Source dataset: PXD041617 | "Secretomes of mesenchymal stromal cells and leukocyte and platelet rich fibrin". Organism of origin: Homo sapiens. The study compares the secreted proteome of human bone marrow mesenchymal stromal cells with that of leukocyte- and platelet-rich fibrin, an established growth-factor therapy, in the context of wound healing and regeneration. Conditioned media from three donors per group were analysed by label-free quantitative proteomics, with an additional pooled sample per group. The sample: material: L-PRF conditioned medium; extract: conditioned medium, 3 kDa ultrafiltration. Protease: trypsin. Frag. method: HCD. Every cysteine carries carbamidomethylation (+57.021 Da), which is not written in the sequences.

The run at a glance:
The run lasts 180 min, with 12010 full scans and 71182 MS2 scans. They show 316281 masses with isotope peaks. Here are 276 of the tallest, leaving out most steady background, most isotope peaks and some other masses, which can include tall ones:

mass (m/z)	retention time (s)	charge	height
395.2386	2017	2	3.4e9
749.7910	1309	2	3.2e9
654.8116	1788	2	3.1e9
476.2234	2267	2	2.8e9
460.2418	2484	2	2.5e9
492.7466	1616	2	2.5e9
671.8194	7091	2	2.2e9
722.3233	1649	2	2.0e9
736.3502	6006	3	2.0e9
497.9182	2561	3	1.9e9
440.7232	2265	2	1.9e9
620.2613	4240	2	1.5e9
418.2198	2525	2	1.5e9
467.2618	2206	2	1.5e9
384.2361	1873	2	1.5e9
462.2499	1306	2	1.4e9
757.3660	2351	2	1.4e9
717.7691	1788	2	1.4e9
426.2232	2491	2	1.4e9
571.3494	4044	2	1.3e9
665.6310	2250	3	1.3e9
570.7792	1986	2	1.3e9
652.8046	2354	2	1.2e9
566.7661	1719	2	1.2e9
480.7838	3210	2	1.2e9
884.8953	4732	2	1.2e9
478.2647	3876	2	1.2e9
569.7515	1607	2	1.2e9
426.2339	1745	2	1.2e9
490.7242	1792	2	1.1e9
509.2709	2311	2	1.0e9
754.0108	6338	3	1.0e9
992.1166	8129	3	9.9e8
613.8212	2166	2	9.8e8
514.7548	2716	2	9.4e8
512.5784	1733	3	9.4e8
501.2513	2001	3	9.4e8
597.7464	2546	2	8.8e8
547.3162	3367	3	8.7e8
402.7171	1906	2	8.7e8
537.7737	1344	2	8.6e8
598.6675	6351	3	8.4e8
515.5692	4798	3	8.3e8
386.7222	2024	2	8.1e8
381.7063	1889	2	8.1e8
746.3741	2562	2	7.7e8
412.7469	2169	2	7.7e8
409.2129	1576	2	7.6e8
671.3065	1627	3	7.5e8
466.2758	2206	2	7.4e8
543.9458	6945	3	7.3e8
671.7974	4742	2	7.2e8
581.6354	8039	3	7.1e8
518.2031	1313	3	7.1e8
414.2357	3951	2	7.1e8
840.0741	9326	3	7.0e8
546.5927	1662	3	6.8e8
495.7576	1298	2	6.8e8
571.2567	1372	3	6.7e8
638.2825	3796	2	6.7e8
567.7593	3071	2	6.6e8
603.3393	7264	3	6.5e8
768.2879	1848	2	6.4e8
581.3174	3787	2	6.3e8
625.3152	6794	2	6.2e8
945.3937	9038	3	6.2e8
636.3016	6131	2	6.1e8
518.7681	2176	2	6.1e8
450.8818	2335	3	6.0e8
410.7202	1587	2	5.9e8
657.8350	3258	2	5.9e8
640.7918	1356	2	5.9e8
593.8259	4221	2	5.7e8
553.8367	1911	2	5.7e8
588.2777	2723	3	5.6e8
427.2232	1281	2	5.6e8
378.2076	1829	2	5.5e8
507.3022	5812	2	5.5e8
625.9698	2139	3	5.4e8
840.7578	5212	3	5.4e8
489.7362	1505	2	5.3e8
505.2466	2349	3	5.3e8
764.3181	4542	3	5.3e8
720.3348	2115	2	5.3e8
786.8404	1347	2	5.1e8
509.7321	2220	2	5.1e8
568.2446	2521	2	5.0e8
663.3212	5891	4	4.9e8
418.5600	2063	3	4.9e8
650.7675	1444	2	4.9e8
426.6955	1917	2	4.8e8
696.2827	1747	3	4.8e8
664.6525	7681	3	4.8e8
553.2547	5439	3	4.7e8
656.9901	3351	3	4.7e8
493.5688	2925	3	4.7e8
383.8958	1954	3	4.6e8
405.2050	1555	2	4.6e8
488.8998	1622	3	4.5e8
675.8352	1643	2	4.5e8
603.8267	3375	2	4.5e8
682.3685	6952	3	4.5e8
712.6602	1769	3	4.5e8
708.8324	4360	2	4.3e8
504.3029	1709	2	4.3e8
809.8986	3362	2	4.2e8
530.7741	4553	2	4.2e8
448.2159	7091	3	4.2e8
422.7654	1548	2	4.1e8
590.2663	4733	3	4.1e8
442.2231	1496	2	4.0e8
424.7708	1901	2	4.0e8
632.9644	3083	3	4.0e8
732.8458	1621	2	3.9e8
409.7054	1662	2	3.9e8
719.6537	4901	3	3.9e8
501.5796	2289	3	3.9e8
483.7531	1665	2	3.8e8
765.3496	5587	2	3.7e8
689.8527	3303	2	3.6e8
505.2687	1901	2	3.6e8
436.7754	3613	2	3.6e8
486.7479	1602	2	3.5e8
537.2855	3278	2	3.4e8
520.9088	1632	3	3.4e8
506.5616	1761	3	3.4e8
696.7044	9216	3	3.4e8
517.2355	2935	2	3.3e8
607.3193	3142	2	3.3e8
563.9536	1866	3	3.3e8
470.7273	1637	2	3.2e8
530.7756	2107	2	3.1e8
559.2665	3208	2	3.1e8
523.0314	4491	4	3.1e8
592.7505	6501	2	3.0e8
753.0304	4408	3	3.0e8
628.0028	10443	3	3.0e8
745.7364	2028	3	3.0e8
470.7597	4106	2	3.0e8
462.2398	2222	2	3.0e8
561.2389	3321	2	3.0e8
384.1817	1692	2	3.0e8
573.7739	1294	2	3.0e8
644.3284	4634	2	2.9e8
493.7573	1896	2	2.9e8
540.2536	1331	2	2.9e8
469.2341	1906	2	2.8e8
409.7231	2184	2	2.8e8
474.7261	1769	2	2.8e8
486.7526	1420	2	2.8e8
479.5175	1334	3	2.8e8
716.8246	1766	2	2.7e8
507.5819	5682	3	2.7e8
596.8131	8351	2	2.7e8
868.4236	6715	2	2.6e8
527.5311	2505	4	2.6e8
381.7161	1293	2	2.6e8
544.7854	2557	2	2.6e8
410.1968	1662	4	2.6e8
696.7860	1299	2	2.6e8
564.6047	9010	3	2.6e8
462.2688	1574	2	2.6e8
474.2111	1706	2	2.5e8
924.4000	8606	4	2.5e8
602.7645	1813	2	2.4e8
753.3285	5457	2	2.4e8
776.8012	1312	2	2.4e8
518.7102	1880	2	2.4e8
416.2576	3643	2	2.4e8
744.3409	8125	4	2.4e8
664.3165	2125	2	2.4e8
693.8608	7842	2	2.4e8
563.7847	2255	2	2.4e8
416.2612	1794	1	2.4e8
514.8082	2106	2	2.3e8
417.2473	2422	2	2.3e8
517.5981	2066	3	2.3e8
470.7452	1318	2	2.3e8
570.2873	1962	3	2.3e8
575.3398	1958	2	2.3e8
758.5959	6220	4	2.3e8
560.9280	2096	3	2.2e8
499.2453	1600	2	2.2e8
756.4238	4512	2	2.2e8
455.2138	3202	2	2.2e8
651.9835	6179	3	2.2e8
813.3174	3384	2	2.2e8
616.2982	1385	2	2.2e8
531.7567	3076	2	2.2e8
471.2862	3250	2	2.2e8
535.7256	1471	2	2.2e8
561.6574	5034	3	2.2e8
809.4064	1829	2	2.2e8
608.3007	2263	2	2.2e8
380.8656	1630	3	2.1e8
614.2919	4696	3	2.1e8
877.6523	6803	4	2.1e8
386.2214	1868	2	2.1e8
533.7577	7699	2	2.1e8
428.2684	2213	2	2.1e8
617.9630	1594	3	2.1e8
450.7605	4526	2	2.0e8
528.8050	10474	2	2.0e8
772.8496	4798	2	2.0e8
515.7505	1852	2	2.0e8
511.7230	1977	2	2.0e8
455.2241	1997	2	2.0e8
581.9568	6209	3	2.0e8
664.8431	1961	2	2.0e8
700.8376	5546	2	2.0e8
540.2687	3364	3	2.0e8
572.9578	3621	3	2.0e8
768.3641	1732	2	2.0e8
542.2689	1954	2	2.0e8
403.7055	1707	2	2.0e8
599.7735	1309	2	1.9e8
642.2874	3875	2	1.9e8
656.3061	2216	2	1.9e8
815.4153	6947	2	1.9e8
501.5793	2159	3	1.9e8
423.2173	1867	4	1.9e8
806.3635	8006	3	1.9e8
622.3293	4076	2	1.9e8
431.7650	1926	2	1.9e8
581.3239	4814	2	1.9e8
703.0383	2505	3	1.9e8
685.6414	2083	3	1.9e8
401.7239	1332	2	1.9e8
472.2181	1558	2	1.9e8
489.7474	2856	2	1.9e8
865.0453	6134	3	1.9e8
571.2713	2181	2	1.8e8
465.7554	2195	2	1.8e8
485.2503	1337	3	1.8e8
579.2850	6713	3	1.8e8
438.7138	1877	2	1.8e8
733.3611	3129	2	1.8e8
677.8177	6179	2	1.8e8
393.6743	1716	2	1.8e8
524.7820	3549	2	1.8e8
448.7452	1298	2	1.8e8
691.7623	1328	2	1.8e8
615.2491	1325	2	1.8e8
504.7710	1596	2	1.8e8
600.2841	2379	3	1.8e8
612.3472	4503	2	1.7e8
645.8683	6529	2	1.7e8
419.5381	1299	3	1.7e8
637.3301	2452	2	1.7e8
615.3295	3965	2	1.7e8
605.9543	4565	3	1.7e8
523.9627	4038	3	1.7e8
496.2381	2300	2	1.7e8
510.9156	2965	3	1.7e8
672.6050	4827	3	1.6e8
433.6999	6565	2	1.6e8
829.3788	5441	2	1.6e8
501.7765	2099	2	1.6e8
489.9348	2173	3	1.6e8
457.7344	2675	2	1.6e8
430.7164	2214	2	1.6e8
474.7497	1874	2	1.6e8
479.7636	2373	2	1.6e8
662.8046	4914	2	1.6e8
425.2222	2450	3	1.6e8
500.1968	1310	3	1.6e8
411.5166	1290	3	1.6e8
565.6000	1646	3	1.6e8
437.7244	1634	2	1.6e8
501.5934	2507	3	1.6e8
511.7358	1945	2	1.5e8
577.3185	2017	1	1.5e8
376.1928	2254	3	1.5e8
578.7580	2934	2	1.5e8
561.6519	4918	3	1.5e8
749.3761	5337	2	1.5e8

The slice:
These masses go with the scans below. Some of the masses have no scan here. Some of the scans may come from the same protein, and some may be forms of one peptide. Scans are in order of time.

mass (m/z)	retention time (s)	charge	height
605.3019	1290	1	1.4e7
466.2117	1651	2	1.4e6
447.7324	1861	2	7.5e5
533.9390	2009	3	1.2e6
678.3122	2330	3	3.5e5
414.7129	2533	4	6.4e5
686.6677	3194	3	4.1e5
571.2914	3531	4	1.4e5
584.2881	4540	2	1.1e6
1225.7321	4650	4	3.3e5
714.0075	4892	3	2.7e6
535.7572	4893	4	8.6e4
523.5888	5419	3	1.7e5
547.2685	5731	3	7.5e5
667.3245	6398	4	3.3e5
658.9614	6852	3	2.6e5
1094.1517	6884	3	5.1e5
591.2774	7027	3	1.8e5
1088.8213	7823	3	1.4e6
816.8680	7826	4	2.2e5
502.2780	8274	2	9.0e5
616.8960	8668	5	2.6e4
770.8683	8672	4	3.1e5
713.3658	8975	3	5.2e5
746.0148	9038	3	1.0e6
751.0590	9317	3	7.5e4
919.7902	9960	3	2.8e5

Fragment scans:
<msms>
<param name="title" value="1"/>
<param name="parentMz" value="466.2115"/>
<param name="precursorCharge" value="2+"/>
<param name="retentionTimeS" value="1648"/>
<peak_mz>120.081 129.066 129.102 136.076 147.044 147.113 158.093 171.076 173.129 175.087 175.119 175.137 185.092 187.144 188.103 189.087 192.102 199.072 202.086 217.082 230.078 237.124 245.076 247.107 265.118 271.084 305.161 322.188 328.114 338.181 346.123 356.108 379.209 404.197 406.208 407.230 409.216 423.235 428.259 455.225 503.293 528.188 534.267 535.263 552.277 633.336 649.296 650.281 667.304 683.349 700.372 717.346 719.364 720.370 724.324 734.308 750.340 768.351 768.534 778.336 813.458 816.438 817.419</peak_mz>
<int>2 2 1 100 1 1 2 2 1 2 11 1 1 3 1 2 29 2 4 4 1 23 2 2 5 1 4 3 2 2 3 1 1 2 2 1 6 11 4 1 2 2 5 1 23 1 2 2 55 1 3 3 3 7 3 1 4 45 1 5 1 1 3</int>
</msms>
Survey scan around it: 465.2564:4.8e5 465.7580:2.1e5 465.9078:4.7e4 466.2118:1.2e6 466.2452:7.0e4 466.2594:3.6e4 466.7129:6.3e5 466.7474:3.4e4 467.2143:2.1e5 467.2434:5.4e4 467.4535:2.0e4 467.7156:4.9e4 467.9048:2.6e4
Assignment: YTDETFR
Match confidence: 99%
Source protein: Ceruloplasmin (CP, P00450)
Peak identities: imm(F) (120.081) | imm(Y) (136.076) | y1-NH3 (158.093) | y1 (175.119) | internal TD-CO (189.087) | internal TD-H2O (199.072) | internal TD (217.082) | a2 (237.124) | internal DE (245.076) | b2-H2O (247.107) | b2 (265.118) | y2-NH3 (305.161) | y2 (322.188) | internal TDE-H2O (328.114) | internal TDE (346.123) | y3-NH3 (406.208) | y3 (423.235) | y4-H2O (534.267) | y4 (552.277) | y5-H2O (649.296) | y5-NH3 (650.281) | y5 (667.304) | y6-H2O (750.340) | y6 (768.351)

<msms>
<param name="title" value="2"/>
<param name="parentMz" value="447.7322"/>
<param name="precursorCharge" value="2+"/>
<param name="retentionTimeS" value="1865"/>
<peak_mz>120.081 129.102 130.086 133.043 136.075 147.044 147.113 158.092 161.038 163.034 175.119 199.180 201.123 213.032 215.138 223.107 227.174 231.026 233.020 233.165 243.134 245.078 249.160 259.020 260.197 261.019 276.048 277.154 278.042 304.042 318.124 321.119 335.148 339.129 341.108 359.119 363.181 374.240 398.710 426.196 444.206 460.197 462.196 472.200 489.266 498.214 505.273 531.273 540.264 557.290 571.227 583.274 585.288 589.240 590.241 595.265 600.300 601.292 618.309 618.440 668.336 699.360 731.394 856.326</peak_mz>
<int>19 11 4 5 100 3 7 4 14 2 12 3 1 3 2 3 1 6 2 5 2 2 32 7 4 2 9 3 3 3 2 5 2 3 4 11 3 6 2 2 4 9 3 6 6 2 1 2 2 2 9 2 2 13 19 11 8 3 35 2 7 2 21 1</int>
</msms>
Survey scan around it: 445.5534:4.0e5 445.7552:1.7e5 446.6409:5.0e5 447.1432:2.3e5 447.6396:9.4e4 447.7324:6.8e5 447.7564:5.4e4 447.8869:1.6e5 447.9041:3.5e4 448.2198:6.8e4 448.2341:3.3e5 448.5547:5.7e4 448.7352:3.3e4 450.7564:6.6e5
Assignment: YLEDNIK
Match confidence: 99%
Source protein: Ceruloplasmin (CP, P00450)
Peak identities: y1-H2O (129.102) | y1-NH3 (130.086) | imm(Y) (136.075) | y1 (147.113) | internal LE-CO (215.138) | internal LE (243.134) | internal ED (245.078) | a2 (249.160) | y2 (260.197) | b2 (277.154) | internal EDN-H2O (341.108) | internal EDN (359.119) | y3 (374.240) | y4 (489.266) | y5-H2O (600.300) | y5 (618.309) | y6 (731.394)

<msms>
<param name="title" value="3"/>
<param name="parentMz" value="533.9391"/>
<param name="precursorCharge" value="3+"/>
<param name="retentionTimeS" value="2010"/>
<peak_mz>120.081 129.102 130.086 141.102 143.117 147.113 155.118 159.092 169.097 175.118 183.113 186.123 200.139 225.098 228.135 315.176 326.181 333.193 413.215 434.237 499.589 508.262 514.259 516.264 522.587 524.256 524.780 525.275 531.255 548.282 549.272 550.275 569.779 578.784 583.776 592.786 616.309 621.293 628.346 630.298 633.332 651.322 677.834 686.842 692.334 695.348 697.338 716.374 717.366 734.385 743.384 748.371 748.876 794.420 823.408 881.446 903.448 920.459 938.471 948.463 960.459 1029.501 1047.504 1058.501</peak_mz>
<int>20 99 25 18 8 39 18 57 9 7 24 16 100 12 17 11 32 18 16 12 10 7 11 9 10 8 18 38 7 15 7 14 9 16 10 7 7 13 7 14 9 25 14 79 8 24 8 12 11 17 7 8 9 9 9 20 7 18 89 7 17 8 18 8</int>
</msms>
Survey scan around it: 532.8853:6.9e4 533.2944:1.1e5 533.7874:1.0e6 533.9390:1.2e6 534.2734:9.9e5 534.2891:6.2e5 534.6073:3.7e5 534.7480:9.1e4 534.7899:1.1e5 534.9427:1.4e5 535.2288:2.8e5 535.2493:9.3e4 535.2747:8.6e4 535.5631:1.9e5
Assignment: NLASRPYTFHSHGI
Match confidence: 99%
Source protein: Ceruloplasmin (CP, P00450)
Peak identities: imm(F) (120.081) | a2 (200.139) | b2 (228.135) | internal ASR (315.176) | y3 (326.181) | y4 (413.215) | b5-NH3 (525.275) | y5 (550.275) | y11^2 (651.322) | y12-H2O^2 (677.834) | y12^2 (686.842) | y6 (697.338) | y13-H2O^2 (734.385) | y13^2 (743.384) | y9 (1058.501)

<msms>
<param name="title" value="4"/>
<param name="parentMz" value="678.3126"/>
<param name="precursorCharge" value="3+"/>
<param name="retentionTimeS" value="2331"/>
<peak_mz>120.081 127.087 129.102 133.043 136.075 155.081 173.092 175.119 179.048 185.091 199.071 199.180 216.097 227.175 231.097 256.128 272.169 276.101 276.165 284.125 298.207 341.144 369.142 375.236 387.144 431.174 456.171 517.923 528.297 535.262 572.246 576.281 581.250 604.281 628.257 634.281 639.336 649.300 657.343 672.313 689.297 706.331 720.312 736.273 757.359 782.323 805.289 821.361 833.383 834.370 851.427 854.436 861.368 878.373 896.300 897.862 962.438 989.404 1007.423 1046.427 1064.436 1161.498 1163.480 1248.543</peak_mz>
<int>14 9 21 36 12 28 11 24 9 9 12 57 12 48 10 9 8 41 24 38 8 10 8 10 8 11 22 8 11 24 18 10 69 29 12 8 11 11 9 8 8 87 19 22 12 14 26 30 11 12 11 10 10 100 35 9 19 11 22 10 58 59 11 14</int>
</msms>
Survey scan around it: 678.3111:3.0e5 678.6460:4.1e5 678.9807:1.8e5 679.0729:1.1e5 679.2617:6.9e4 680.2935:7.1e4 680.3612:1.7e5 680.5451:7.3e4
Assignment: LLATEEQSPGEGDGNCVTR
Match confidence: 99%
Source protein: Ceruloplasmin (CP, P00450)
Peak identities: internal PG-CO (127.087) | imm(C(cam)) (133.043) | internal PG (155.081) | internal AT (173.092) | y1 (175.119) | internal SP (185.091) | a2 (199.180) | internal QS (216.097) | b2 (227.175) | internal TE (231.097) | y2 (276.165) | internal PGE (284.125) | b3 (298.207) | internal PGEG (341.144) | y3 (375.236) | y8-NH3^2 (431.174) | internal PGEGD (456.171) | b5 (528.297) | y4 (535.262) | y11-H2O^2 (572.246) | y11^2 (581.250) | b6-H2O (639.336) | y5 (649.300) | b6 (657.343) | precursor-H2O^3 (672.313) | y6-NH3 (689.297) | y6 (706.331) | y7 (821.361) | b8-H2O (854.436) | y8-NH3 (861.368) | y8 (878.373) | y9-H2O (989.404) | y9 (1007.423) | y10-H2O (1046.427) | y10 (1064.436) | y11 (1161.498) | y12 (1248.543)

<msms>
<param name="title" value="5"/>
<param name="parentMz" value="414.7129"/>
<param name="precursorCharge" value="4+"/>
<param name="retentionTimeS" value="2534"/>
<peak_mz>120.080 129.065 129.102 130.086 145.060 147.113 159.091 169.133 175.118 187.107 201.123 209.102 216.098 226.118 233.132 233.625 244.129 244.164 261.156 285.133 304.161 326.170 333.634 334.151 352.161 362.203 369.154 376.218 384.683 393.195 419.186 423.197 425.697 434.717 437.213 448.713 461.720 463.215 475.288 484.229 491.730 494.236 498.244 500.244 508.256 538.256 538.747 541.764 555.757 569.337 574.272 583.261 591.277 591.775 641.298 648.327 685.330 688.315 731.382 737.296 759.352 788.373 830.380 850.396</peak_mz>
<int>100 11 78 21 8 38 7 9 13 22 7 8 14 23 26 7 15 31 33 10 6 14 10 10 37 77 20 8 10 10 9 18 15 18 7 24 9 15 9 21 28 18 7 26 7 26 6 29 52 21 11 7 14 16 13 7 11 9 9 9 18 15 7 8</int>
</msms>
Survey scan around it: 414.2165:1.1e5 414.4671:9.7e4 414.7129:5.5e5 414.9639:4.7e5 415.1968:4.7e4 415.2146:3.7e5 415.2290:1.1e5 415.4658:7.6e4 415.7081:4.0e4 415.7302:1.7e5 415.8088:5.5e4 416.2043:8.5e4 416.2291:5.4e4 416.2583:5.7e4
Assignment: DVHAAFFHGQALTNK
Match confidence: 99%
Source protein: Ceruloplasmin (CP, P00450)
Peak identities: imm(F) (120.080) | y1-H2O (129.102) | y1-NH3 (130.086) | y1 (147.113) | a2 (187.107) | internal HA (209.102) | internal TN (216.098) | y2-NH3 (244.129) | y2 (261.156) | internal FH (285.133) | b3-H2O (334.151) | b3 (352.161) | y3 (362.203) | b4 (423.197) | b8^2 (463.215) | y4 (475.288) | b9^2 (491.730) | b5 (494.236) | b10^2 (555.757) | b11^2 (591.277) | b11^2 13C (591.775) | b6 (641.298) | b7 (788.373)

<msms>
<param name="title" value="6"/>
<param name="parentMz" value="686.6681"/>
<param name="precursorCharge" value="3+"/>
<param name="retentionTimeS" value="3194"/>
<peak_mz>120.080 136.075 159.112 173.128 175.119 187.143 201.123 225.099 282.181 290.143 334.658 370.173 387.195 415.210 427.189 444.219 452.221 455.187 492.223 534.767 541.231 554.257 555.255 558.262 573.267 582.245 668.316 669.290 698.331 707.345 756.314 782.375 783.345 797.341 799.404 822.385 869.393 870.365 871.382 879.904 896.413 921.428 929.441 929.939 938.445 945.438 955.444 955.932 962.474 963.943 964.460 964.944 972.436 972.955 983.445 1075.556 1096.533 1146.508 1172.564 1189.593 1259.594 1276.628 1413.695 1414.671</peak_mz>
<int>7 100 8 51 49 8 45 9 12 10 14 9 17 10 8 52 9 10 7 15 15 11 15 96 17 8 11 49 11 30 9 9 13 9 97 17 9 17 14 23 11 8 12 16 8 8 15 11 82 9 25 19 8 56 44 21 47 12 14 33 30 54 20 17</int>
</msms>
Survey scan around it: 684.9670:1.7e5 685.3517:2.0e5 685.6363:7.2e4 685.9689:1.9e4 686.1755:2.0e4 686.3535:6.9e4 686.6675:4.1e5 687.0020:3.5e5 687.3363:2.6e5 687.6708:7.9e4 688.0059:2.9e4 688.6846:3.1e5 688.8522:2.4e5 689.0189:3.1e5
Assignment: ISVDTEHSNIYLQNGPDR
Match confidence: 99%
Source protein: Ceruloplasmin (CP, P00450)
Peak identities: imm(Y) (136.075) | a2 (173.128) | y1 (175.119) | b2 (201.123) | internal HS (225.099) | b3-H2O (282.181) | y2 (290.143) | y6-H2O^2 (334.658) | y3-NH3 (370.173) | y3 (387.195) | y4-NH3 (427.189) | y4 (444.219) | internal HSNI (452.221) | internal TEHS (455.187) | b9^2 (492.223) | y5-NH3 (541.231) | y5 (558.262) | y6-H2O (668.316) | y6-NH3 (669.290) | y12-H2O^2 (698.331) | y12^2 (707.345) | b7 (782.375) | y7 (799.404) | y14^2 (822.385) | b8 (869.393) | y15-NH3^2 (871.382) | y15^2 (879.904) | y16^2 (929.441) | y16^2 13C (929.939) | y8-NH3 (945.438) | a9 (955.444) | y8 (962.474) | y17-H2O^2 (963.943) | y17^2 (972.955) | b9 (983.445) | y9 (1075.556) | b10 (1096.533) | y10-NH3 (1172.564) | y10 (1189.593) | b11 (1259.594) | y11 (1276.628) | y12 (1413.695)

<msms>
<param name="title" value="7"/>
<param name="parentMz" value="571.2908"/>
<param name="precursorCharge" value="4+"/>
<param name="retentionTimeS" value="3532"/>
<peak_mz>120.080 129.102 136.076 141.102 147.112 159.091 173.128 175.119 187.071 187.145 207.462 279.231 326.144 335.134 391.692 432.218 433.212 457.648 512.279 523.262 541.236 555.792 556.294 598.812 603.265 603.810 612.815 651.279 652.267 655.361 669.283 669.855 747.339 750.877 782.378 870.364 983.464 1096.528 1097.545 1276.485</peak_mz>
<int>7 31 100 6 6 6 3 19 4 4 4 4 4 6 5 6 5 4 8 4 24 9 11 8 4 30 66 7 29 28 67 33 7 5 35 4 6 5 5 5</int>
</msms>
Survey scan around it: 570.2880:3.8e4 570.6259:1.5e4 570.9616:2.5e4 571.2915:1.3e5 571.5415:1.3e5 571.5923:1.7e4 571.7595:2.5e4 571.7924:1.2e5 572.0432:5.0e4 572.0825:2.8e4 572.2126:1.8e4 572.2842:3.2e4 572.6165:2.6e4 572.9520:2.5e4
Assignment: KLISVDTEHSNIYLQN(-nh3)GPDR
Match confidence: 35%
Source protein: Ceruloplasmin (CP, P00450), if the peptide is right
Peak identities: imm(Y) (136.076) | y1 (175.119) | y6-H2O^2 (326.144) | y7^2 (391.692) | b9^2 (512.279) | y5 (541.236) | b10^2 (555.792) | b10^2 13C (556.294) | b11-H2O^2 (603.810) | b11^2 (612.815) | y6-H2O (651.279) | y6-NH3 (652.267) | y7 (782.378)

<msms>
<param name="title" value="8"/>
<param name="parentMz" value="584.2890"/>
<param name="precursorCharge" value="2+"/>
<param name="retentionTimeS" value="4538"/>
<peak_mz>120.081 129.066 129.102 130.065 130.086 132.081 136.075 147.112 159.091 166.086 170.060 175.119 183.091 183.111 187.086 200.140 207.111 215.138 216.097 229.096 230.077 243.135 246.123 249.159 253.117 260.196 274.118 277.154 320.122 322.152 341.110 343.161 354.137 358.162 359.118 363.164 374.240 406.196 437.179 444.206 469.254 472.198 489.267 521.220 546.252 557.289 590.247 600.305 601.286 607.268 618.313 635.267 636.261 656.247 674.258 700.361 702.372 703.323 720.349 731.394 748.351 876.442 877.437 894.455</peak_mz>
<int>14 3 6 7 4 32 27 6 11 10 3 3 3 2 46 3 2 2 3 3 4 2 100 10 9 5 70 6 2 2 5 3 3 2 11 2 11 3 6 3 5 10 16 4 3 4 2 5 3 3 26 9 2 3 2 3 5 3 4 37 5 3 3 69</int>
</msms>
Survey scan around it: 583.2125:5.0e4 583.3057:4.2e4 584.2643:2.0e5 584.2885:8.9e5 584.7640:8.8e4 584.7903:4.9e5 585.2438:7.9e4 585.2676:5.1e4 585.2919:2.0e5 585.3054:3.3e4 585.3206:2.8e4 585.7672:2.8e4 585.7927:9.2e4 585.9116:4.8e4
Against scan 2, the neutral mass is about 273.11 Da heavier. The peaks in common include scan 2's y1, y2, y3, y4, y5 and y6.
Assignment: SWYLEDNIK
Match confidence: 99%
Source protein: Ceruloplasmin (CP, P00450)
Peak identities: y1-H2O (129.102) | y1-NH3 (130.086) | imm(Y) (136.075) | y1 (147.112) | imm(W) (159.091) | internal LE-CO (215.138) | internal DN (230.077) | internal LE (243.135) | a2 (246.123) | internal YL-CO (249.159) | y2 (260.196) | b2 (274.118) | internal YL (277.154) | internal EDN-H2O (341.110) | internal DNI (343.161) | internal LED (358.162) | internal EDN (359.118) | y3 (374.240) | internal YLE (406.196) | b3 (437.179) | y4 (489.267) | internal YLED (521.220) | y5-NH3 (601.286) | y5 (618.313) | y6 (731.394) | y7-H2O (876.442) | y7-NH3 (877.437) | y7 (894.455)

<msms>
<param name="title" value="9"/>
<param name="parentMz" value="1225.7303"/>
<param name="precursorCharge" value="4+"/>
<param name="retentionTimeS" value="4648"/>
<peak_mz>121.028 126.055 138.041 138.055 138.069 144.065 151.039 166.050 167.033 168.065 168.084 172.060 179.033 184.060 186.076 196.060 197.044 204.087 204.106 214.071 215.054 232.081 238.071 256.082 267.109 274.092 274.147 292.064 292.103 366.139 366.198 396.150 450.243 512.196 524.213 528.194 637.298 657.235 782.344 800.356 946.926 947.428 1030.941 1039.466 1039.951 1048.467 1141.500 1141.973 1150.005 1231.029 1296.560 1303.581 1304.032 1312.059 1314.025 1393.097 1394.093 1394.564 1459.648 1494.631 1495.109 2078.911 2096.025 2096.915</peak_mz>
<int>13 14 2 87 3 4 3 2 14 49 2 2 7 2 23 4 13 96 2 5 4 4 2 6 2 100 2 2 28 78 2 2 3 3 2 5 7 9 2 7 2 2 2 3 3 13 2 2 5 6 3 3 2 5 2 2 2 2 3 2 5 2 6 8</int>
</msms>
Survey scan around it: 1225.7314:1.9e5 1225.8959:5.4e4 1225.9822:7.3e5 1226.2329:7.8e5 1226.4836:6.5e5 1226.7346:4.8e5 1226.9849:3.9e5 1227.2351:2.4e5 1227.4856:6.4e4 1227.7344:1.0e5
Assignment: EHEGAIYPDN(HexNAc5Hex6Fuc1NeuAc3)TTDFQR
Match confidence: 90%
Source protein: Ceruloplasmin (CP, P00450)
Peak identities: oxonium HexNAc fragment (138.055) | oxonium HexNAc fragment (144.065) | oxonium HexNAc-2H2O (168.065) | oxonium HexNAc-H2O (186.076) | oxonium HexNAc (204.087) | b2 (267.109) | oxonium NeuAc-H2O (274.092) | oxonium NeuAc (292.103) | oxonium HexHexNAc (366.139) | b3 (396.150) | y3 (450.243) | oxonium HexHexNAcFuc (512.196) | b5 (524.213) | oxonium Hex2HexNAc (528.194) | b6 (637.298) | oxonium HexHexNAcNeuAc (657.235) | b7-H2O (782.344) | b7 (800.356) | Y0^2 (946.926) | Y0^2 13C (947.428) | Y1^2 (1048.467) | Y2^2 (1150.005) | Y3^2 (1231.029) | Y4^2 (1312.059) | Y5^2 (1393.097)

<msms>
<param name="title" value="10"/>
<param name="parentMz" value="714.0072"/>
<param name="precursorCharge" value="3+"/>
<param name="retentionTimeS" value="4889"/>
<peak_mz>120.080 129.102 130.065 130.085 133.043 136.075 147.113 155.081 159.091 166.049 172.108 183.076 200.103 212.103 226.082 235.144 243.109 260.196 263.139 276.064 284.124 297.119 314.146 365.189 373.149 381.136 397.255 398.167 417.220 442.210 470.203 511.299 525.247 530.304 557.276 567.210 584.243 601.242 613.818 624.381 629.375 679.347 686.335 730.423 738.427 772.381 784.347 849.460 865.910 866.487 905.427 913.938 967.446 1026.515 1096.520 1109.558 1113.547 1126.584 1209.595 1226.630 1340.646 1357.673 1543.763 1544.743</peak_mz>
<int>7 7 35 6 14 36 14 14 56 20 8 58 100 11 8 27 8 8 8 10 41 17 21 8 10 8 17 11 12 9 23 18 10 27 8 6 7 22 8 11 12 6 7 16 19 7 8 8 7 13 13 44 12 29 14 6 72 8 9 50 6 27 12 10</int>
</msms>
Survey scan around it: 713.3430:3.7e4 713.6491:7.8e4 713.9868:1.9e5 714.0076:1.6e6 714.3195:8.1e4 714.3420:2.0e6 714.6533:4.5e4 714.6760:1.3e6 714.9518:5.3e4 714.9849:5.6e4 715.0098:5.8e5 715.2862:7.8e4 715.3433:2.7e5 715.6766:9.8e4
Assignment: AQNPGEWMLSCQNLNHLK
Match confidence: 99%
Source protein: Ceruloplasmin (CP, P00450)
Peak identities: y1-H2O (129.102) | y1-NH3 (130.085) | imm(C(cam)) (133.043) | y1 (147.113) | internal PG (155.081) | imm(W) (159.091) | a2 (172.108) | b2-NH3 (183.076) | b2 (200.103) | internal NP (212.103) | internal QN (243.109) | y2 (260.196) | internal PGE (284.124) | b3-NH3 (297.119) | b3 (314.146) | internal GEW (373.149) | y3 (397.255) | internal NPGE (398.167) | internal PGEW (470.203) | y4 (511.299) | y9^2 (557.276) | internal PGEWM (601.242) | y10^2 (613.818) | y5 (624.381) | y6 (738.427) | y12^2 (772.381) | y7-NH3 (849.460) | y7 (866.487) | y15-NH3^2 (905.427) | y15^2 (913.938) | y8 (1026.515) | y9-NH3 (1096.520) | y9 (1113.547) | y10-NH3 (1209.595) | y10 (1226.630) | y11-NH3 (1340.646) | y11 (1357.673) | y12 (1543.763)

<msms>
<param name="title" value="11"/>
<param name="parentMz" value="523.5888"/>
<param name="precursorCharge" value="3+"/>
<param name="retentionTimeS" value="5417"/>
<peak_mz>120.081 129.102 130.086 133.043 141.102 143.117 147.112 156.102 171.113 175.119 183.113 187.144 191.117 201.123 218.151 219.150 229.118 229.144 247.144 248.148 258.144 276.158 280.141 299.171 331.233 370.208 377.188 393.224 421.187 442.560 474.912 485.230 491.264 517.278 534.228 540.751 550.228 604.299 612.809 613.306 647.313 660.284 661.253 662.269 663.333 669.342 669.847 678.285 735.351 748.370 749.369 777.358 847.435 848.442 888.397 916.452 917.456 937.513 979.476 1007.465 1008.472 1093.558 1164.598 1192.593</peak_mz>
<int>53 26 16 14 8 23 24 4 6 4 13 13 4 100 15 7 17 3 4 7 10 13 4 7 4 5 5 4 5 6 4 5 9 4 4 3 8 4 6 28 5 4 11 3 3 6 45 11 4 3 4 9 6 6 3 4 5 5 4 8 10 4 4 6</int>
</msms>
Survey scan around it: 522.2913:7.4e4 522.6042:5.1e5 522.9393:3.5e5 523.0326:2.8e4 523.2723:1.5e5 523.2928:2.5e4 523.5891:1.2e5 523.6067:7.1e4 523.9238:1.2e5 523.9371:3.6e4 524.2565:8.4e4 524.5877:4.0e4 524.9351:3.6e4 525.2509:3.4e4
Assignment: GLQAFFQVQECNK
Match confidence: 99%
Source protein: Ceruloplasmin (CP, P00450)
Peak identities: imm(F) (120.081) | y1-H2O (129.102) | y1-NH3 (130.086) | imm(C(cam)) (133.043) | a2 (143.117) | y1 (147.112) | b2 (171.113) | b3 (299.171) | b4 (370.208) | y3 (421.187) | b5 (517.278) | y4 (550.228) | b6-NH3 (647.313) | y5-H2O (660.284) | y5-NH3 (661.253) | y5 (678.285) | y6 (777.358) | y7-NH3 (888.397)

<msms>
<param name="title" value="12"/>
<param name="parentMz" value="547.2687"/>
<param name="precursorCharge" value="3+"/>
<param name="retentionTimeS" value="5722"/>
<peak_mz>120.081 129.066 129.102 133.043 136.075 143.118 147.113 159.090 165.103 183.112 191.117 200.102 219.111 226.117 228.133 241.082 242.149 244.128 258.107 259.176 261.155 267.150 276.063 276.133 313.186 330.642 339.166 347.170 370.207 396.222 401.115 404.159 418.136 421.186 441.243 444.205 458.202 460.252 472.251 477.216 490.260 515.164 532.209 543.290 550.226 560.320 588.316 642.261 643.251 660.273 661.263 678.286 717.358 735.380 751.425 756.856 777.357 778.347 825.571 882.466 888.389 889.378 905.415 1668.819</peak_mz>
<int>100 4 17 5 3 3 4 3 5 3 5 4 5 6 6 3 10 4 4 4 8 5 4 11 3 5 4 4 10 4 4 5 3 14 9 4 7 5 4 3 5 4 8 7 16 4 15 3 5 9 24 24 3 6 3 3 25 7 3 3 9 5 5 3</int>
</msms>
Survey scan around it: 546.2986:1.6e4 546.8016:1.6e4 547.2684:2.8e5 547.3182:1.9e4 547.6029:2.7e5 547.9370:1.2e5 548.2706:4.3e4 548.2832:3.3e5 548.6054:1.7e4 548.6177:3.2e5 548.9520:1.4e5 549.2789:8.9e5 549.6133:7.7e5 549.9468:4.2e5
Compared with scan 11, the neutral mass is about 71.04 Da heavier. Recurring here: that scan's y1, y3, y4, y5 and y6. Shifted by that mass: scan 11's b2 to 242.149 (b3 here), b3 to 370.207 (b4 here), b4 to 441.243 (b5 here), b5 to 588.316 (b6 here).
Assignment: AGLQAFFQVQECNK
Match confidence: 99%
Source protein: Ceruloplasmin (CP, P00450)
Peak identities: imm(F) (120.081) | b2 (129.066) | y1-H2O (129.102) | imm(C(cam)) (133.043) | y1 (147.113) | internal AF-CO (191.117) | internal QA (200.102) | internal AF (219.111) | internal QV (228.133) | b3 (242.149) | y2-NH3 (244.128) | internal QE (258.107) | y2 (261.155) | internal FQ (276.133) | internal LQA (313.186) | y5-H2O^2 (330.642) | internal QAF (347.170) | b4 (370.207) | y3-NH3 (404.159) | internal QEC (418.136) | y3 (421.186) | b5 (441.243) | y7-H2O^2 (444.205) | internal LQAF (460.252) | y4 (550.226) | a6 (560.320) | b6 (588.316) | y5-H2O (660.273) | y5-NH3 (661.263) | y5 (678.286) | b7 (735.380) | y6 (777.357) | y7-NH3 (888.389) | y7 (905.415)

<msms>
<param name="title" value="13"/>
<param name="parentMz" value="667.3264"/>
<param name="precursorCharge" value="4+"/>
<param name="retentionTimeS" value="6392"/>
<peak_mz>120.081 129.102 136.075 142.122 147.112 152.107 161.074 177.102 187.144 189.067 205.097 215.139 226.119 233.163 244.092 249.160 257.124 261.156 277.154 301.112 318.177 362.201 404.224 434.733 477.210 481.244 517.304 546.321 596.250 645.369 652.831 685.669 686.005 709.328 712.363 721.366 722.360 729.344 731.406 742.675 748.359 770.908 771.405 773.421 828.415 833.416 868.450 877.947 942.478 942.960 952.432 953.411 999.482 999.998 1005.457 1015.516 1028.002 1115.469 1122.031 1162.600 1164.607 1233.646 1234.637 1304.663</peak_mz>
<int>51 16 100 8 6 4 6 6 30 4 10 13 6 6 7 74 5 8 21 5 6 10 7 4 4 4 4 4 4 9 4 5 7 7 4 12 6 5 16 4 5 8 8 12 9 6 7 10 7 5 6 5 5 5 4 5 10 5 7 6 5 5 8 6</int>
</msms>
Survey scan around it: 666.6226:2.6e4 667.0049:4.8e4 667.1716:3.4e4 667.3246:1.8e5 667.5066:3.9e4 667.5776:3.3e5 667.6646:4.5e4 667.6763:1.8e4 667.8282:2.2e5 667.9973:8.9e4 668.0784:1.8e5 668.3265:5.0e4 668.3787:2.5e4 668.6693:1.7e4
Compared with scan 5, the neutral mass is about 1010.45 Da heavier. Recurring here: scan 5's y1, y2 and y3.
Assignment: YLFGMGNEVDVHAAFFHGQALTNK
Match confidence: 99%
Source protein: Ceruloplasmin (CP, P00450)
Peak identities: imm(F) (120.081) | y1-H2O (129.102) | imm(Y) (136.075) | y1 (147.112) | internal GM-CO (161.074) | internal FG-CO (177.102) | internal LT-CO (187.144) | internal GM (189.067) | internal FG (205.097) | internal LT (215.139) | internal NE (244.092) | a2 (249.160) | internal GQA (257.124) | y2 (261.156) | b2 (277.154) | internal GNE (301.112) | y3 (362.201) | y8^2 (434.733) | b4 (481.244) | y5 (546.321) | y12^2 (652.831) | y19^3 (685.669) | y19^3 13C (686.005) | y13-H2O^2 (712.363) | y13^2 (721.366) | y20^3 (729.344) | y7 (731.406) | y21^3 (748.359) | y14^2 (770.908) | y14^2 13C (771.405) | y15^2 (828.415) | y8 (868.450) | y16^2 (877.947) | y17^2 (942.478) | y18^2 (999.482) | y9 (1015.516) | y19^2 (1028.002) | y21^2 (1122.031) | y10 (1162.600) | y11 (1233.646) | y12 (1304.663)

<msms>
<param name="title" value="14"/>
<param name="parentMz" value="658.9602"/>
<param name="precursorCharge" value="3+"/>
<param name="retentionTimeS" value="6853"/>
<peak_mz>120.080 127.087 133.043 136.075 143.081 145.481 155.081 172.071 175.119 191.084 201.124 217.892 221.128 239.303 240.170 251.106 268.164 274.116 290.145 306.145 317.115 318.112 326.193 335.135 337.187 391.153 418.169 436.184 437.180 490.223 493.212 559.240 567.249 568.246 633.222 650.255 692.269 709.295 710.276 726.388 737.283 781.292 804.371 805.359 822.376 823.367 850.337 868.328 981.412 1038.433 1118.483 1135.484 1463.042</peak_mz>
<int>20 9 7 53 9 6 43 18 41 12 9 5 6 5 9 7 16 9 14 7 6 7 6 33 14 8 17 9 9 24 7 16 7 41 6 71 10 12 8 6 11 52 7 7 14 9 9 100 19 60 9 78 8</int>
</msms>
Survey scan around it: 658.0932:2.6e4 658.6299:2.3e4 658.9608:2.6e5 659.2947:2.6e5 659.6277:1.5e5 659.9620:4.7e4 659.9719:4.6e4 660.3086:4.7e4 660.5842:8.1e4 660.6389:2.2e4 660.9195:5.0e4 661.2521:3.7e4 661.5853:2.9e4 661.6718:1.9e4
Assignment: NGYTFGSLPGLSMCAEDR
Match confidence: 99%
Source protein: Ceruloplasmin (CP, P00450)
Peak identities: imm(F) (120.080) | internal PG-CO (127.087) | imm(C(cam)) (133.043) | imm(Y) (136.075) | internal PG (155.081) | b2 (172.071) | y1 (175.119) | internal SL (201.124) | internal LPG (268.164) | y2 (290.145) | internal TFG (306.145) | y5-NH3^2 (317.115) | b3 (335.135) | y6^2 (391.153) | b4-H2O (418.169) | b4 (436.184) | y4 (490.223) | y10-H2O^2 (559.240) | y10^2 (568.246) | y5 (650.255) | b7-H2O (709.295) | b7-NH3 (710.276) | y6 (781.292) | b8-H2O (822.376) | b8-NH3 (823.367) | y7 (868.328) | y8 (981.412) | y9 (1038.433) | y10 (1135.484)

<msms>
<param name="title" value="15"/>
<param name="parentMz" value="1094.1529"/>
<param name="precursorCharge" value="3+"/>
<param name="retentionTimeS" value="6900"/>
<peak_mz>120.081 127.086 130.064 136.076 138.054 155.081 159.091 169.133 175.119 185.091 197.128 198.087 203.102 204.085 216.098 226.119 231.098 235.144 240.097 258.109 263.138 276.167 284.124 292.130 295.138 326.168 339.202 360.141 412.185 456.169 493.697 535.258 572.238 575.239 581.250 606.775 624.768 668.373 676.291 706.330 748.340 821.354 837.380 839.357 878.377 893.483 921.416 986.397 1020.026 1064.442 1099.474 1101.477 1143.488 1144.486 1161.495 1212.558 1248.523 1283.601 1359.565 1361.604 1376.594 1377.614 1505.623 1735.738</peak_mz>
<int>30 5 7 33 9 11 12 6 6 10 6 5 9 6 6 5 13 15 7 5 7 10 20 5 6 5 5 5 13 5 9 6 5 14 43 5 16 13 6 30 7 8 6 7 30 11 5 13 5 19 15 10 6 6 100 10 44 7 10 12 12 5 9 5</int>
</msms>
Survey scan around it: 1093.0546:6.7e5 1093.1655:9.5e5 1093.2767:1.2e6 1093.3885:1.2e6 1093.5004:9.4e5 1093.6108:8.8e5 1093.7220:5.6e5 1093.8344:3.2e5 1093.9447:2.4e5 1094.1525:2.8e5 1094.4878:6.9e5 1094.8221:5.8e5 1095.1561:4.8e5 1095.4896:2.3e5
Compared with scan 4, the neutral mass is about 1247.52 Da heavier. The peaks in common include scan 4's y1, y2, y6, y7, y8, y10, y11 and y11^2.
Assignment: VYPGEQYTYM(ox)LLATEEQSPGEGDGNCVTR
Match confidence: 98%
Source protein: Ceruloplasmin (CP, P00450)
Peak identities: internal PG-CO (127.086) | imm(Y) (136.076) | internal PG (155.081) | y1 (175.119) | internal SP (185.091) | internal QS-H2O (198.087) | internal TE-CO (203.102) | internal QS (216.098) | internal TE (231.098) | a2 (235.144) | internal EQ-H2O (240.097) | internal EQ (258.109) | b2 (263.138) | y2 (276.167) | internal PGE (284.124) | internal QY (292.130) | internal TEE (360.141) | internal PGEQ (412.185) | internal PGEGD (456.169) | y11^2 (581.250) | y12^2 (624.768) | internal PGEQYT (676.291) | y6 (706.330) | y7 (821.354) | b7 (837.380) | y8 (878.377) | y10 (1064.442) | b9 (1101.477) | y11-H2O (1143.488) | y11-H2O 13C (1144.486) | y11 (1161.495) | b10 (1248.523) | y13-NH3 (1359.565) | b11 (1361.604) | y13 (1376.594) | y14 (1505.623)

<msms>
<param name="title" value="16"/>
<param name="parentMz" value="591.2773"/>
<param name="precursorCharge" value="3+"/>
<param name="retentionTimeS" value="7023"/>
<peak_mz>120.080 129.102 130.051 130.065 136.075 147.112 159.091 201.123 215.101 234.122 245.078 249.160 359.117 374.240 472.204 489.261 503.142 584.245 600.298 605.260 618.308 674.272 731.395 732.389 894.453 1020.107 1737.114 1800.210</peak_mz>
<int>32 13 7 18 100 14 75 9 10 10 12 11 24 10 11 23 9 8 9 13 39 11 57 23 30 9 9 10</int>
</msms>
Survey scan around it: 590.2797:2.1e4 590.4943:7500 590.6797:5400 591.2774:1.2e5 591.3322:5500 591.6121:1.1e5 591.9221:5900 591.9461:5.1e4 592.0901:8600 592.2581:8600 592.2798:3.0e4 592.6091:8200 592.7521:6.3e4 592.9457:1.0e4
Against scan 8, this peptide measures about 604.25 Da heavier. The peaks in common include that scan's y1, y3, y4, y5, y6 and y7.
Assignment: VDENFSWYLEDNIK
Match confidence: 99%
Source protein: Ceruloplasmin (CP, P00450)
Peak identities: imm(F) (120.080) | y1-H2O (129.102) | imm(Y) (136.075) | y1 (147.112) | imm(W) (159.091) | b2 (215.101) | internal DE (245.078) | internal DEN (359.117) | y3 (374.240) | internal LEDN (472.204) | y4 (489.261) | internal FSWY (584.245) | y5-H2O (600.298) | b5 (605.260) | y5 (618.308) | b6-H2O (674.272) | y6 (731.395) | y7 (894.453)

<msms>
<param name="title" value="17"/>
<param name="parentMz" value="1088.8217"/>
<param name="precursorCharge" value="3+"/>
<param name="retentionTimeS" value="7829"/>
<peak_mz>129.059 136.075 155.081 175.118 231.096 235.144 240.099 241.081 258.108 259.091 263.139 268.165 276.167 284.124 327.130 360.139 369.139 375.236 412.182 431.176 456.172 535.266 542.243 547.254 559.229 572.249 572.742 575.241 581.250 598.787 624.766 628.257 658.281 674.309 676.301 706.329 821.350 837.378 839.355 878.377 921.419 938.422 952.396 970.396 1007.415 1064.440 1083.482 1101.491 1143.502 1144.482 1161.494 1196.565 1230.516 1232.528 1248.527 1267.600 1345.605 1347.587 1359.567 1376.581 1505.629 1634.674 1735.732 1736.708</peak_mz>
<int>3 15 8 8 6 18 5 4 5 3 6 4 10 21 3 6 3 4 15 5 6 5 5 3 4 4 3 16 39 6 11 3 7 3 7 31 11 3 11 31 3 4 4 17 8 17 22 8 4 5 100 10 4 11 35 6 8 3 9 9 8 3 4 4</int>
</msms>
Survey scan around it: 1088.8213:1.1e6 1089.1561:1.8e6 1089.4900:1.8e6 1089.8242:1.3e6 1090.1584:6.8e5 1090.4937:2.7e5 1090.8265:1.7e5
Compared with scan 15, this peptide measures about 15.99 Da lighter. Shared peaks include that scan's y7, y8, y10, y11, y11^2, y12^2, y13 and y14. Moved by the same mass: scan 15's b10 to 1232.528, b11 to 1345.605.
Assignment: VYPGEQYTYMLLATEEQSPGEGDGNCVTR
Match confidence: 99%
Source protein: Ceruloplasmin (CP, P00450)
Peak identities: imm(Y) (136.075) | internal PG (155.081) | y1 (175.118) | internal TE (231.096) | a2 (235.144) | internal EQ-H2O (240.099) | internal EE-H2O (241.081) | internal EQ (258.108) | internal EE (259.091) | b2 (263.139) | y2 (276.167) | internal PGE (284.124) | internal TEE (360.139) | y3 (375.236) | internal PGEQ (412.182) | y8-NH3^2 (431.176) | internal PGEGD (456.172) | y4 (535.266) | y11-H2O^2 (572.249) | y11-NH3^2 (572.742) | internal PGEQY (575.241) | y11^2 (581.250) | y12^2 (624.766) | b6 (674.309) | y6 (706.329) | y7 (821.350) | b7 (837.378) | y8 (878.377) | b8 (938.422) | y9 (1007.415) | y10 (1064.440) | b9-H2O (1083.482) | b9 (1101.491) | y11-NH3 (1144.482) | y11 (1161.494) | y12-H2O (1230.516) | b10 (1232.528) | y12 (1248.527) | b11 (1345.605) | y13-NH3 (1359.567) | y13 (1376.581) | y14 (1505.629) | y15 (1634.674) | y16 (1735.732)

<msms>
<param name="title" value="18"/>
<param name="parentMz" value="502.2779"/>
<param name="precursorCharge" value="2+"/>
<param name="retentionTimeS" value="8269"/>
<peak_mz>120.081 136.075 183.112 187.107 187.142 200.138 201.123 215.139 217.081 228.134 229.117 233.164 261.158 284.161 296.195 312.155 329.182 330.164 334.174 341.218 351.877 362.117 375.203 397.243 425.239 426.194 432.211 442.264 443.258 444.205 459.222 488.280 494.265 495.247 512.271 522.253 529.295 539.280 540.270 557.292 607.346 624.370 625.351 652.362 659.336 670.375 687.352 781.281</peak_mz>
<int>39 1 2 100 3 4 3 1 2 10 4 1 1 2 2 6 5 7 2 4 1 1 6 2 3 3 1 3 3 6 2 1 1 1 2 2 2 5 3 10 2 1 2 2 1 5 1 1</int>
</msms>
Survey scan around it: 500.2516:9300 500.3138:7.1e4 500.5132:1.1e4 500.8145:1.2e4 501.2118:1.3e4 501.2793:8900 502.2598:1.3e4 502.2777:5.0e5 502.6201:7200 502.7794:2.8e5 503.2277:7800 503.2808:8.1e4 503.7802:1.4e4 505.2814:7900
Assignment: IDTINLFPA
Match confidence: 99%
Source protein: Ceruloplasmin (CP, P00450)
Peak identities: imm(F) (120.081) | y2 (187.107) | internal TI-CO (187.142) | internal IN-CO (200.138) | a2 (201.123) | internal TI (215.139) | internal DT (217.081) | internal IN (228.134) | b2 (229.117) | internal LF-CO (233.164) | internal LF (261.158) | b3-H2O (312.155) | internal TIN (329.182) | b3 (330.164) | y3 (334.174) | internal INL (341.218) | internal NLF (375.203) | b4-H2O (425.239) | internal TINL (442.264) | internal DTIN (444.205) | a5 (529.295) | b5-H2O (539.280) | b5-NH3 (540.270) | b5 (557.292) | b6-H2O (652.362) | b6 (670.375)

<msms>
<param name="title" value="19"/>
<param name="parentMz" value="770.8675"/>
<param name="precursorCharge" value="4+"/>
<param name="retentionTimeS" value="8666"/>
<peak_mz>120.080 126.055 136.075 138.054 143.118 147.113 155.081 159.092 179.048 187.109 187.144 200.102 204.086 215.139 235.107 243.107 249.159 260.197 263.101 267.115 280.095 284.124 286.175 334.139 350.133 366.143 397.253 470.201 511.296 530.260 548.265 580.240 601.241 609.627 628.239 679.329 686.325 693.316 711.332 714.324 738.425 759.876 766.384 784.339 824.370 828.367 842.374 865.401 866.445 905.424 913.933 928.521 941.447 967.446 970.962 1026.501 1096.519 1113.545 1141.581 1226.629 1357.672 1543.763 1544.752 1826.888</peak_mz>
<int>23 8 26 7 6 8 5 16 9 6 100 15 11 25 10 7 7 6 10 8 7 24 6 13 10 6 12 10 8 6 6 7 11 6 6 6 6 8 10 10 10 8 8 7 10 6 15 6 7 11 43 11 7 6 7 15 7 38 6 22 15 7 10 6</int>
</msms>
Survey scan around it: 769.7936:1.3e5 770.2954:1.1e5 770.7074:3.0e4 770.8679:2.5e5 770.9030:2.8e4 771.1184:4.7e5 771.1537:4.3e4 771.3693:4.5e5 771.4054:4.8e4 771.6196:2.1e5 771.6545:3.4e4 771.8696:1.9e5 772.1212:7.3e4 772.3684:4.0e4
Compared with scan 10, this peptide measures about 940.44 Da heavier. The peaks in common include scan 10's y4, y6, y8, y9, y10, y11, y12 and y15^2.
Assignment: TLFDAYMVAQNPGEWMLSCQNLNHLK
Match confidence: 99%
Source protein: Ceruloplasmin (CP, P00450)
Peak identities: imm(F) (120.080) | imm(Y) (136.075) | y1 (147.113) | internal PG (155.081) | imm(W) (159.092) | a2 (187.144) | internal AQ (200.102) | b2 (215.139) | internal AY (235.107) | internal QN (243.107) | y2 (260.197) | internal FD (263.101) | internal PGE (284.124) | internal FDA (334.139) | internal DAY (350.133) | y3 (397.253) | internal PGEW (470.201) | y4 (511.296) | b5-H2O (530.260) | b5 (548.265) | internal PGEWM (601.241) | y15^3 (609.627) | y11^2 (679.329) | b6-H2O (693.316) | b6 (711.332) | internal PGEWML (714.324) | y6 (738.425) | b7-H2O (824.370) | b7 (842.374) | y14^2 (865.401) | y15-NH3^2 (905.424) | y15^2 (913.933) | b8 (941.447) | y16^2 (970.962) | y8 (1026.501) | y9-NH3 (1096.519) | y9 (1113.545) | y10 (1226.629) | y11 (1357.672) | y12 (1543.763) | y15 (1826.888)

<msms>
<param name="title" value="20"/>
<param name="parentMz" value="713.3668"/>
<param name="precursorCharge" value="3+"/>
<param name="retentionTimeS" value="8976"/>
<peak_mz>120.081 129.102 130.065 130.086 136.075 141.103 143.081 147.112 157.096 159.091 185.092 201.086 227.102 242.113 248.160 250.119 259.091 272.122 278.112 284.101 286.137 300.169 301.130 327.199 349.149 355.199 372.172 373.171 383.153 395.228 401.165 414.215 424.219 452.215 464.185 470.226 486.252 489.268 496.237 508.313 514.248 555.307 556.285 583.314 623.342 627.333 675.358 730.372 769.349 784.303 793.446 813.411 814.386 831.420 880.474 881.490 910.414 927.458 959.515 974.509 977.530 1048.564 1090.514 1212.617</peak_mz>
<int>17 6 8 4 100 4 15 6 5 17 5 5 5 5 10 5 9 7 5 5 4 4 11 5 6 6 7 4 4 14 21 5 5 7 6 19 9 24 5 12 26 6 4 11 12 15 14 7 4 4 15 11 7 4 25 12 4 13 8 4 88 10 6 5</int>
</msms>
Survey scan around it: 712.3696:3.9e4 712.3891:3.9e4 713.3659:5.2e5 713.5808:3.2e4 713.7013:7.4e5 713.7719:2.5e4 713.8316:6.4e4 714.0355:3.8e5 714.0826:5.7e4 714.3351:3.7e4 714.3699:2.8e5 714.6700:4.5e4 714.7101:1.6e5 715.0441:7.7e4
Assignment: AAEEIIWNYAPSGIDIFTK
Match confidence: 99%
Source protein: Ceruloplasmin (CP, P00450)
Peak identities: imm(F) (120.081) | y1-H2O (129.102) | y1-NH3 (130.086) | imm(Y) (136.075) | b2 (143.081) | y1 (147.112) | internal PS-CO (157.096) | imm(W) (159.091) | internal PS (185.092) | internal AE (201.086) | internal PSG (242.113) | y2 (248.160) | internal NY-CO (250.119) | internal EE (259.091) | b3 (272.122) | internal NY (278.112) | internal GID (286.137) | internal IW (300.169) | internal WN (301.130) | internal NYA (349.149) | internal PSGI (355.199) | a4 (373.171) | b4-H2O (383.153) | y3 (395.228) | b4 (401.165) | internal IWN (414.215) | internal PSGID (470.226) | a5 (486.252) | y9^2 (489.268) | b5-H2O (496.237) | y4 (508.313) | b5 (514.248) | y5 (623.342) | b6 (627.333) | y7 (793.446) | b7 (813.411) | y8 (880.474) | b8 (927.458) | y9-H2O (959.515) | y9 (977.530) | y10 (1048.564) | b9 (1090.514)

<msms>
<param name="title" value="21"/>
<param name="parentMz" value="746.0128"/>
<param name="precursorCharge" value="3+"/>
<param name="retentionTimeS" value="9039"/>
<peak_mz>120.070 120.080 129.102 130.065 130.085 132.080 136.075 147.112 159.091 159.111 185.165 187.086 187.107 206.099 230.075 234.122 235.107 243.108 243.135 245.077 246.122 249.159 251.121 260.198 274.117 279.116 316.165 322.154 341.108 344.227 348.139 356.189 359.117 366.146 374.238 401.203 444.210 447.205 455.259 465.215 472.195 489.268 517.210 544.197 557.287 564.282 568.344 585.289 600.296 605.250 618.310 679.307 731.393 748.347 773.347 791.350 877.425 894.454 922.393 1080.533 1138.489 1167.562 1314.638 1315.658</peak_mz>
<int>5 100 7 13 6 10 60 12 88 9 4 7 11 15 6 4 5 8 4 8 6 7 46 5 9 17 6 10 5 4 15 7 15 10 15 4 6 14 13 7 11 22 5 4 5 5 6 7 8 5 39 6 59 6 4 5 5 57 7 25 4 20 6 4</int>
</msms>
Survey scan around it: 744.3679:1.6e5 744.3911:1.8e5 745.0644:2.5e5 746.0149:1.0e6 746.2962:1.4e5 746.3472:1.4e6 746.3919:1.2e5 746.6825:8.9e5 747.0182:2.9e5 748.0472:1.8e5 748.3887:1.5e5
Compared with scan 16, the neutral mass is about 464.21 Da heavier. Recurring here: that scan's y1, y3, y4, y5, y6 and y7. Moved by the same mass: that scan's b2 to 679.307 (b6 here).
Assignment: MFSVVDENFSWYLEDNIK
Match confidence: 99%
Source protein: Ceruloplasmin (CP, P00450)
Peak identities: imm(F) (120.080) | y1-H2O (129.102) | y1-NH3 (130.085) | imm(Y) (136.075) | y1 (147.112) | imm(W) (159.091) | internal SV-CO (159.111) | internal SV (187.107) | internal DN (230.075) | internal FS (235.107) | internal LE (243.135) | internal DE (245.077) | internal SW-CO (246.122) | a2 (251.121) | y2 (260.198) | internal SW (274.117) | b2 (279.116) | internal DEN-H2O (341.108) | b3-H2O (348.139) | internal DEN (359.117) | b3 (366.146) | y3 (374.238) | internal SVVD (401.203) | b4-H2O (447.205) | b4 (465.215) | y4 (489.268) | b5 (564.282) | y5-H2O (600.296) | y5 (618.310) | b6 (679.307) | y6 (731.393) | y7-NH3 (877.425) | y7 (894.454) | b8 (922.393) | y8 (1080.533) | b10-H2O (1138.489) | y9 (1167.562) | y10 (1314.638)

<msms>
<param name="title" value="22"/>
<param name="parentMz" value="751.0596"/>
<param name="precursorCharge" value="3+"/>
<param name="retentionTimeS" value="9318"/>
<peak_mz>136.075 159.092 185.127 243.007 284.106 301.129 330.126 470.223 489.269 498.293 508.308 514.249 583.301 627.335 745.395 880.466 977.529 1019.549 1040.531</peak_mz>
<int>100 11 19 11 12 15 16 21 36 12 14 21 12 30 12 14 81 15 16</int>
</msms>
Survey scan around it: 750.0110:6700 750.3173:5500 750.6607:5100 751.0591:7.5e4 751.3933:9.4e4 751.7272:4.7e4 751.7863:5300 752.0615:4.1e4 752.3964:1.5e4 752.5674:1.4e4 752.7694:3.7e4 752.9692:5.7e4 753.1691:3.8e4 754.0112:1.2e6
Relative to scan 20, this peptide measures about 113.08 Da heavier. Recurring here: that scan's y4, y8, y9 and y9^2. Shifted by that mass: that scan's b4 to 514.249 (b5 here), b5 to 627.335 (b6 here), b8 to 1040.531 (b9 here).
Assignment: IAAEEIIWNYAPSGIDIFTK
Match confidence: 90%
Source protein: Ceruloplasmin (CP, P00450)
Peak identities: imm(Y) (136.075) | imm(W) (159.092) | b2 (185.127) | internal WN (301.129) | internal AEE (330.126) | internal PSGID (470.223) | y9^2 (489.269) | y4 (508.308) | b5 (514.249) | b6 (627.335) | precursor-NH3^3 (745.395) | y8 (880.466) | y9 (977.529) | b9 (1040.531)

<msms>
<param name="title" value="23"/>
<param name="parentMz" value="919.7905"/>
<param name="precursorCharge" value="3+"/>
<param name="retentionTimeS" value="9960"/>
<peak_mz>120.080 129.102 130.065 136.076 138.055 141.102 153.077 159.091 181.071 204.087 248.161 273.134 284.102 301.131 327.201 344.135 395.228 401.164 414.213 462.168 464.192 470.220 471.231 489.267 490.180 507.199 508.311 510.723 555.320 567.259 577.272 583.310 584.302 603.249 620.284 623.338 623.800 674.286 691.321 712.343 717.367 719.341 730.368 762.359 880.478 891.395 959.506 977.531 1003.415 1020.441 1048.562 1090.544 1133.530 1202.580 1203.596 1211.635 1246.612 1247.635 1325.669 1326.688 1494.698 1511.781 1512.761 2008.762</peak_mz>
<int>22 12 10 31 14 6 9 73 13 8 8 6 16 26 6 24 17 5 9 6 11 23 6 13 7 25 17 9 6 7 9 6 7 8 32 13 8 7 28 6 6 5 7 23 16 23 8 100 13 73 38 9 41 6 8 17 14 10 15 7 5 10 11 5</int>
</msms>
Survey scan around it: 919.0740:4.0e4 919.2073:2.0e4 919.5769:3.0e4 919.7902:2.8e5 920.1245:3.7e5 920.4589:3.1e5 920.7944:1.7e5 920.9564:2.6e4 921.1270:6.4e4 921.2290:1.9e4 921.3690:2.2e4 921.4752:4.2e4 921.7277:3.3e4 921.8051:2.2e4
Relative to scan 22, the neutral mass is about 506.19 Da heavier. Recurring here: scan 22's y4, y8, y9 and y9^2. Moved by the same mass: that scan's b2 to 691.321 (b5 here), b5 to 1020.441 (b8 here), b6 to 1133.530 (b9 here).
Assignment: (carb)-HYYIAAEEIIWNYAPSGIDIFTK
Match confidence: 80%
Source protein: Ceruloplasmin (CP, P00450), if the peptide is right
Peak identities: imm(F) (120.080) | y1-H2O (129.102) | imm(Y) (136.076) | a1 (153.077) | imm(W) (159.091) | b1 (181.071) | y2 (248.161) | internal WN-CO (273.134) | internal WN (301.131) | b2 (344.135) | y3 (395.228) | internal AAEE (401.164) | internal IWN (414.213) | internal WNY (464.192) | y9^2 (489.267) | b3 (507.199) | y4 (508.311) | b8^2 (510.723) | b9^2 (567.259) | internal IWNY (577.272) | internal PSGIDI (583.310) | b4 (620.284) | y5 (623.338) | b10^2 (623.800) | b5 (691.321) | b6 (762.359) | y8 (880.478) | b7 (891.395) | y9-H2O (959.506) | y9 (977.531) | b8 (1020.441) | y10 (1048.562) | b9 (1133.530) | y11 (1211.635) | b10 (1246.612) | y12 (1325.669)

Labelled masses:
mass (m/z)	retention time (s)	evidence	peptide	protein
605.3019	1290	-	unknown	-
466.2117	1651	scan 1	YTDETFR	CP
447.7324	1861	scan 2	YLEDNIK	CP
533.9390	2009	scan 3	NLASRPYTFHSHGI	CP
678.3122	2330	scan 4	LLATEEQSPGEGDGNCVTR	CP
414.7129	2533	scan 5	DVHAAFFHGQALTNK	CP
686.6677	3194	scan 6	ISVDTEHSNIYLQNGPDR	CP
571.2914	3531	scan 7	KLISVDTEHSNIYLQN(-nh3)GPDR (only a guess)	CP, if the peptide is right
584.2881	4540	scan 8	SWYLEDNIK	CP
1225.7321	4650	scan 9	EHEGAIYPDN(HexNAc5Hex6Fuc1NeuAc3)TTDFQR	CP
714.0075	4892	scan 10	AQNPGEWMLSCQNLNHLK	CP
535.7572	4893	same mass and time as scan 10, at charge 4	AQNPGEWMLSCQNLNHLK	CP
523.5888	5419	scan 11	GLQAFFQVQECNK	CP
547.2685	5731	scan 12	AGLQAFFQVQECNK	CP
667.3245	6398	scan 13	YLFGMGNEVDVHAAFFHGQALTNK	CP
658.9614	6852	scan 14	NGYTFGSLPGLSMCAEDR	CP
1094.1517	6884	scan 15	VYPGEQYTYM(ox)LLATEEQSPGEGDGNCVTR	CP
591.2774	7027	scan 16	VDENFSWYLEDNIK	CP
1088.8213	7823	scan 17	VYPGEQYTYMLLATEEQSPGEGDGNCVTR	CP
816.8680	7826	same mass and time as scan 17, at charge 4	VYPGEQYTYMLLATEEQSPGEGDGNCVTR	CP
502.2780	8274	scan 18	IDTINLFPA	CP
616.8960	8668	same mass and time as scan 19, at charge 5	TLFDAYMVAQNPGEWMLSCQNLNHLK	CP
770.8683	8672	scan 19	TLFDAYMVAQNPGEWMLSCQNLNHLK	CP
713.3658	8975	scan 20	AAEEIIWNYAPSGIDIFTK	CP
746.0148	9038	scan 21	MFSVVDENFSWYLEDNIK	CP
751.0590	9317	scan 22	IAAEEIIWNYAPSGIDIFTK	CP
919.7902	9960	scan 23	(carb)-HYYIAAEEIIWNYAPSGIDIFTK (uncertain)	CP, if the peptide is right

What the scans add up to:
- Scans 1, 2, 3, 4, 5, 6, 8, 9, 10, 11, 12, 13, 14, 15, 16, 17, 18, 19, 20, 21 and 22: 20 peptides of Ceruloplasmin (CP, P00450). These scans cover residues 45-62, 75-81, 111-124, 129-144, 149-177, 220-237, 263-280, 284-307, 311-359 and 376-395 of its 1065 residues. Scans 7 and 23 may belong here too.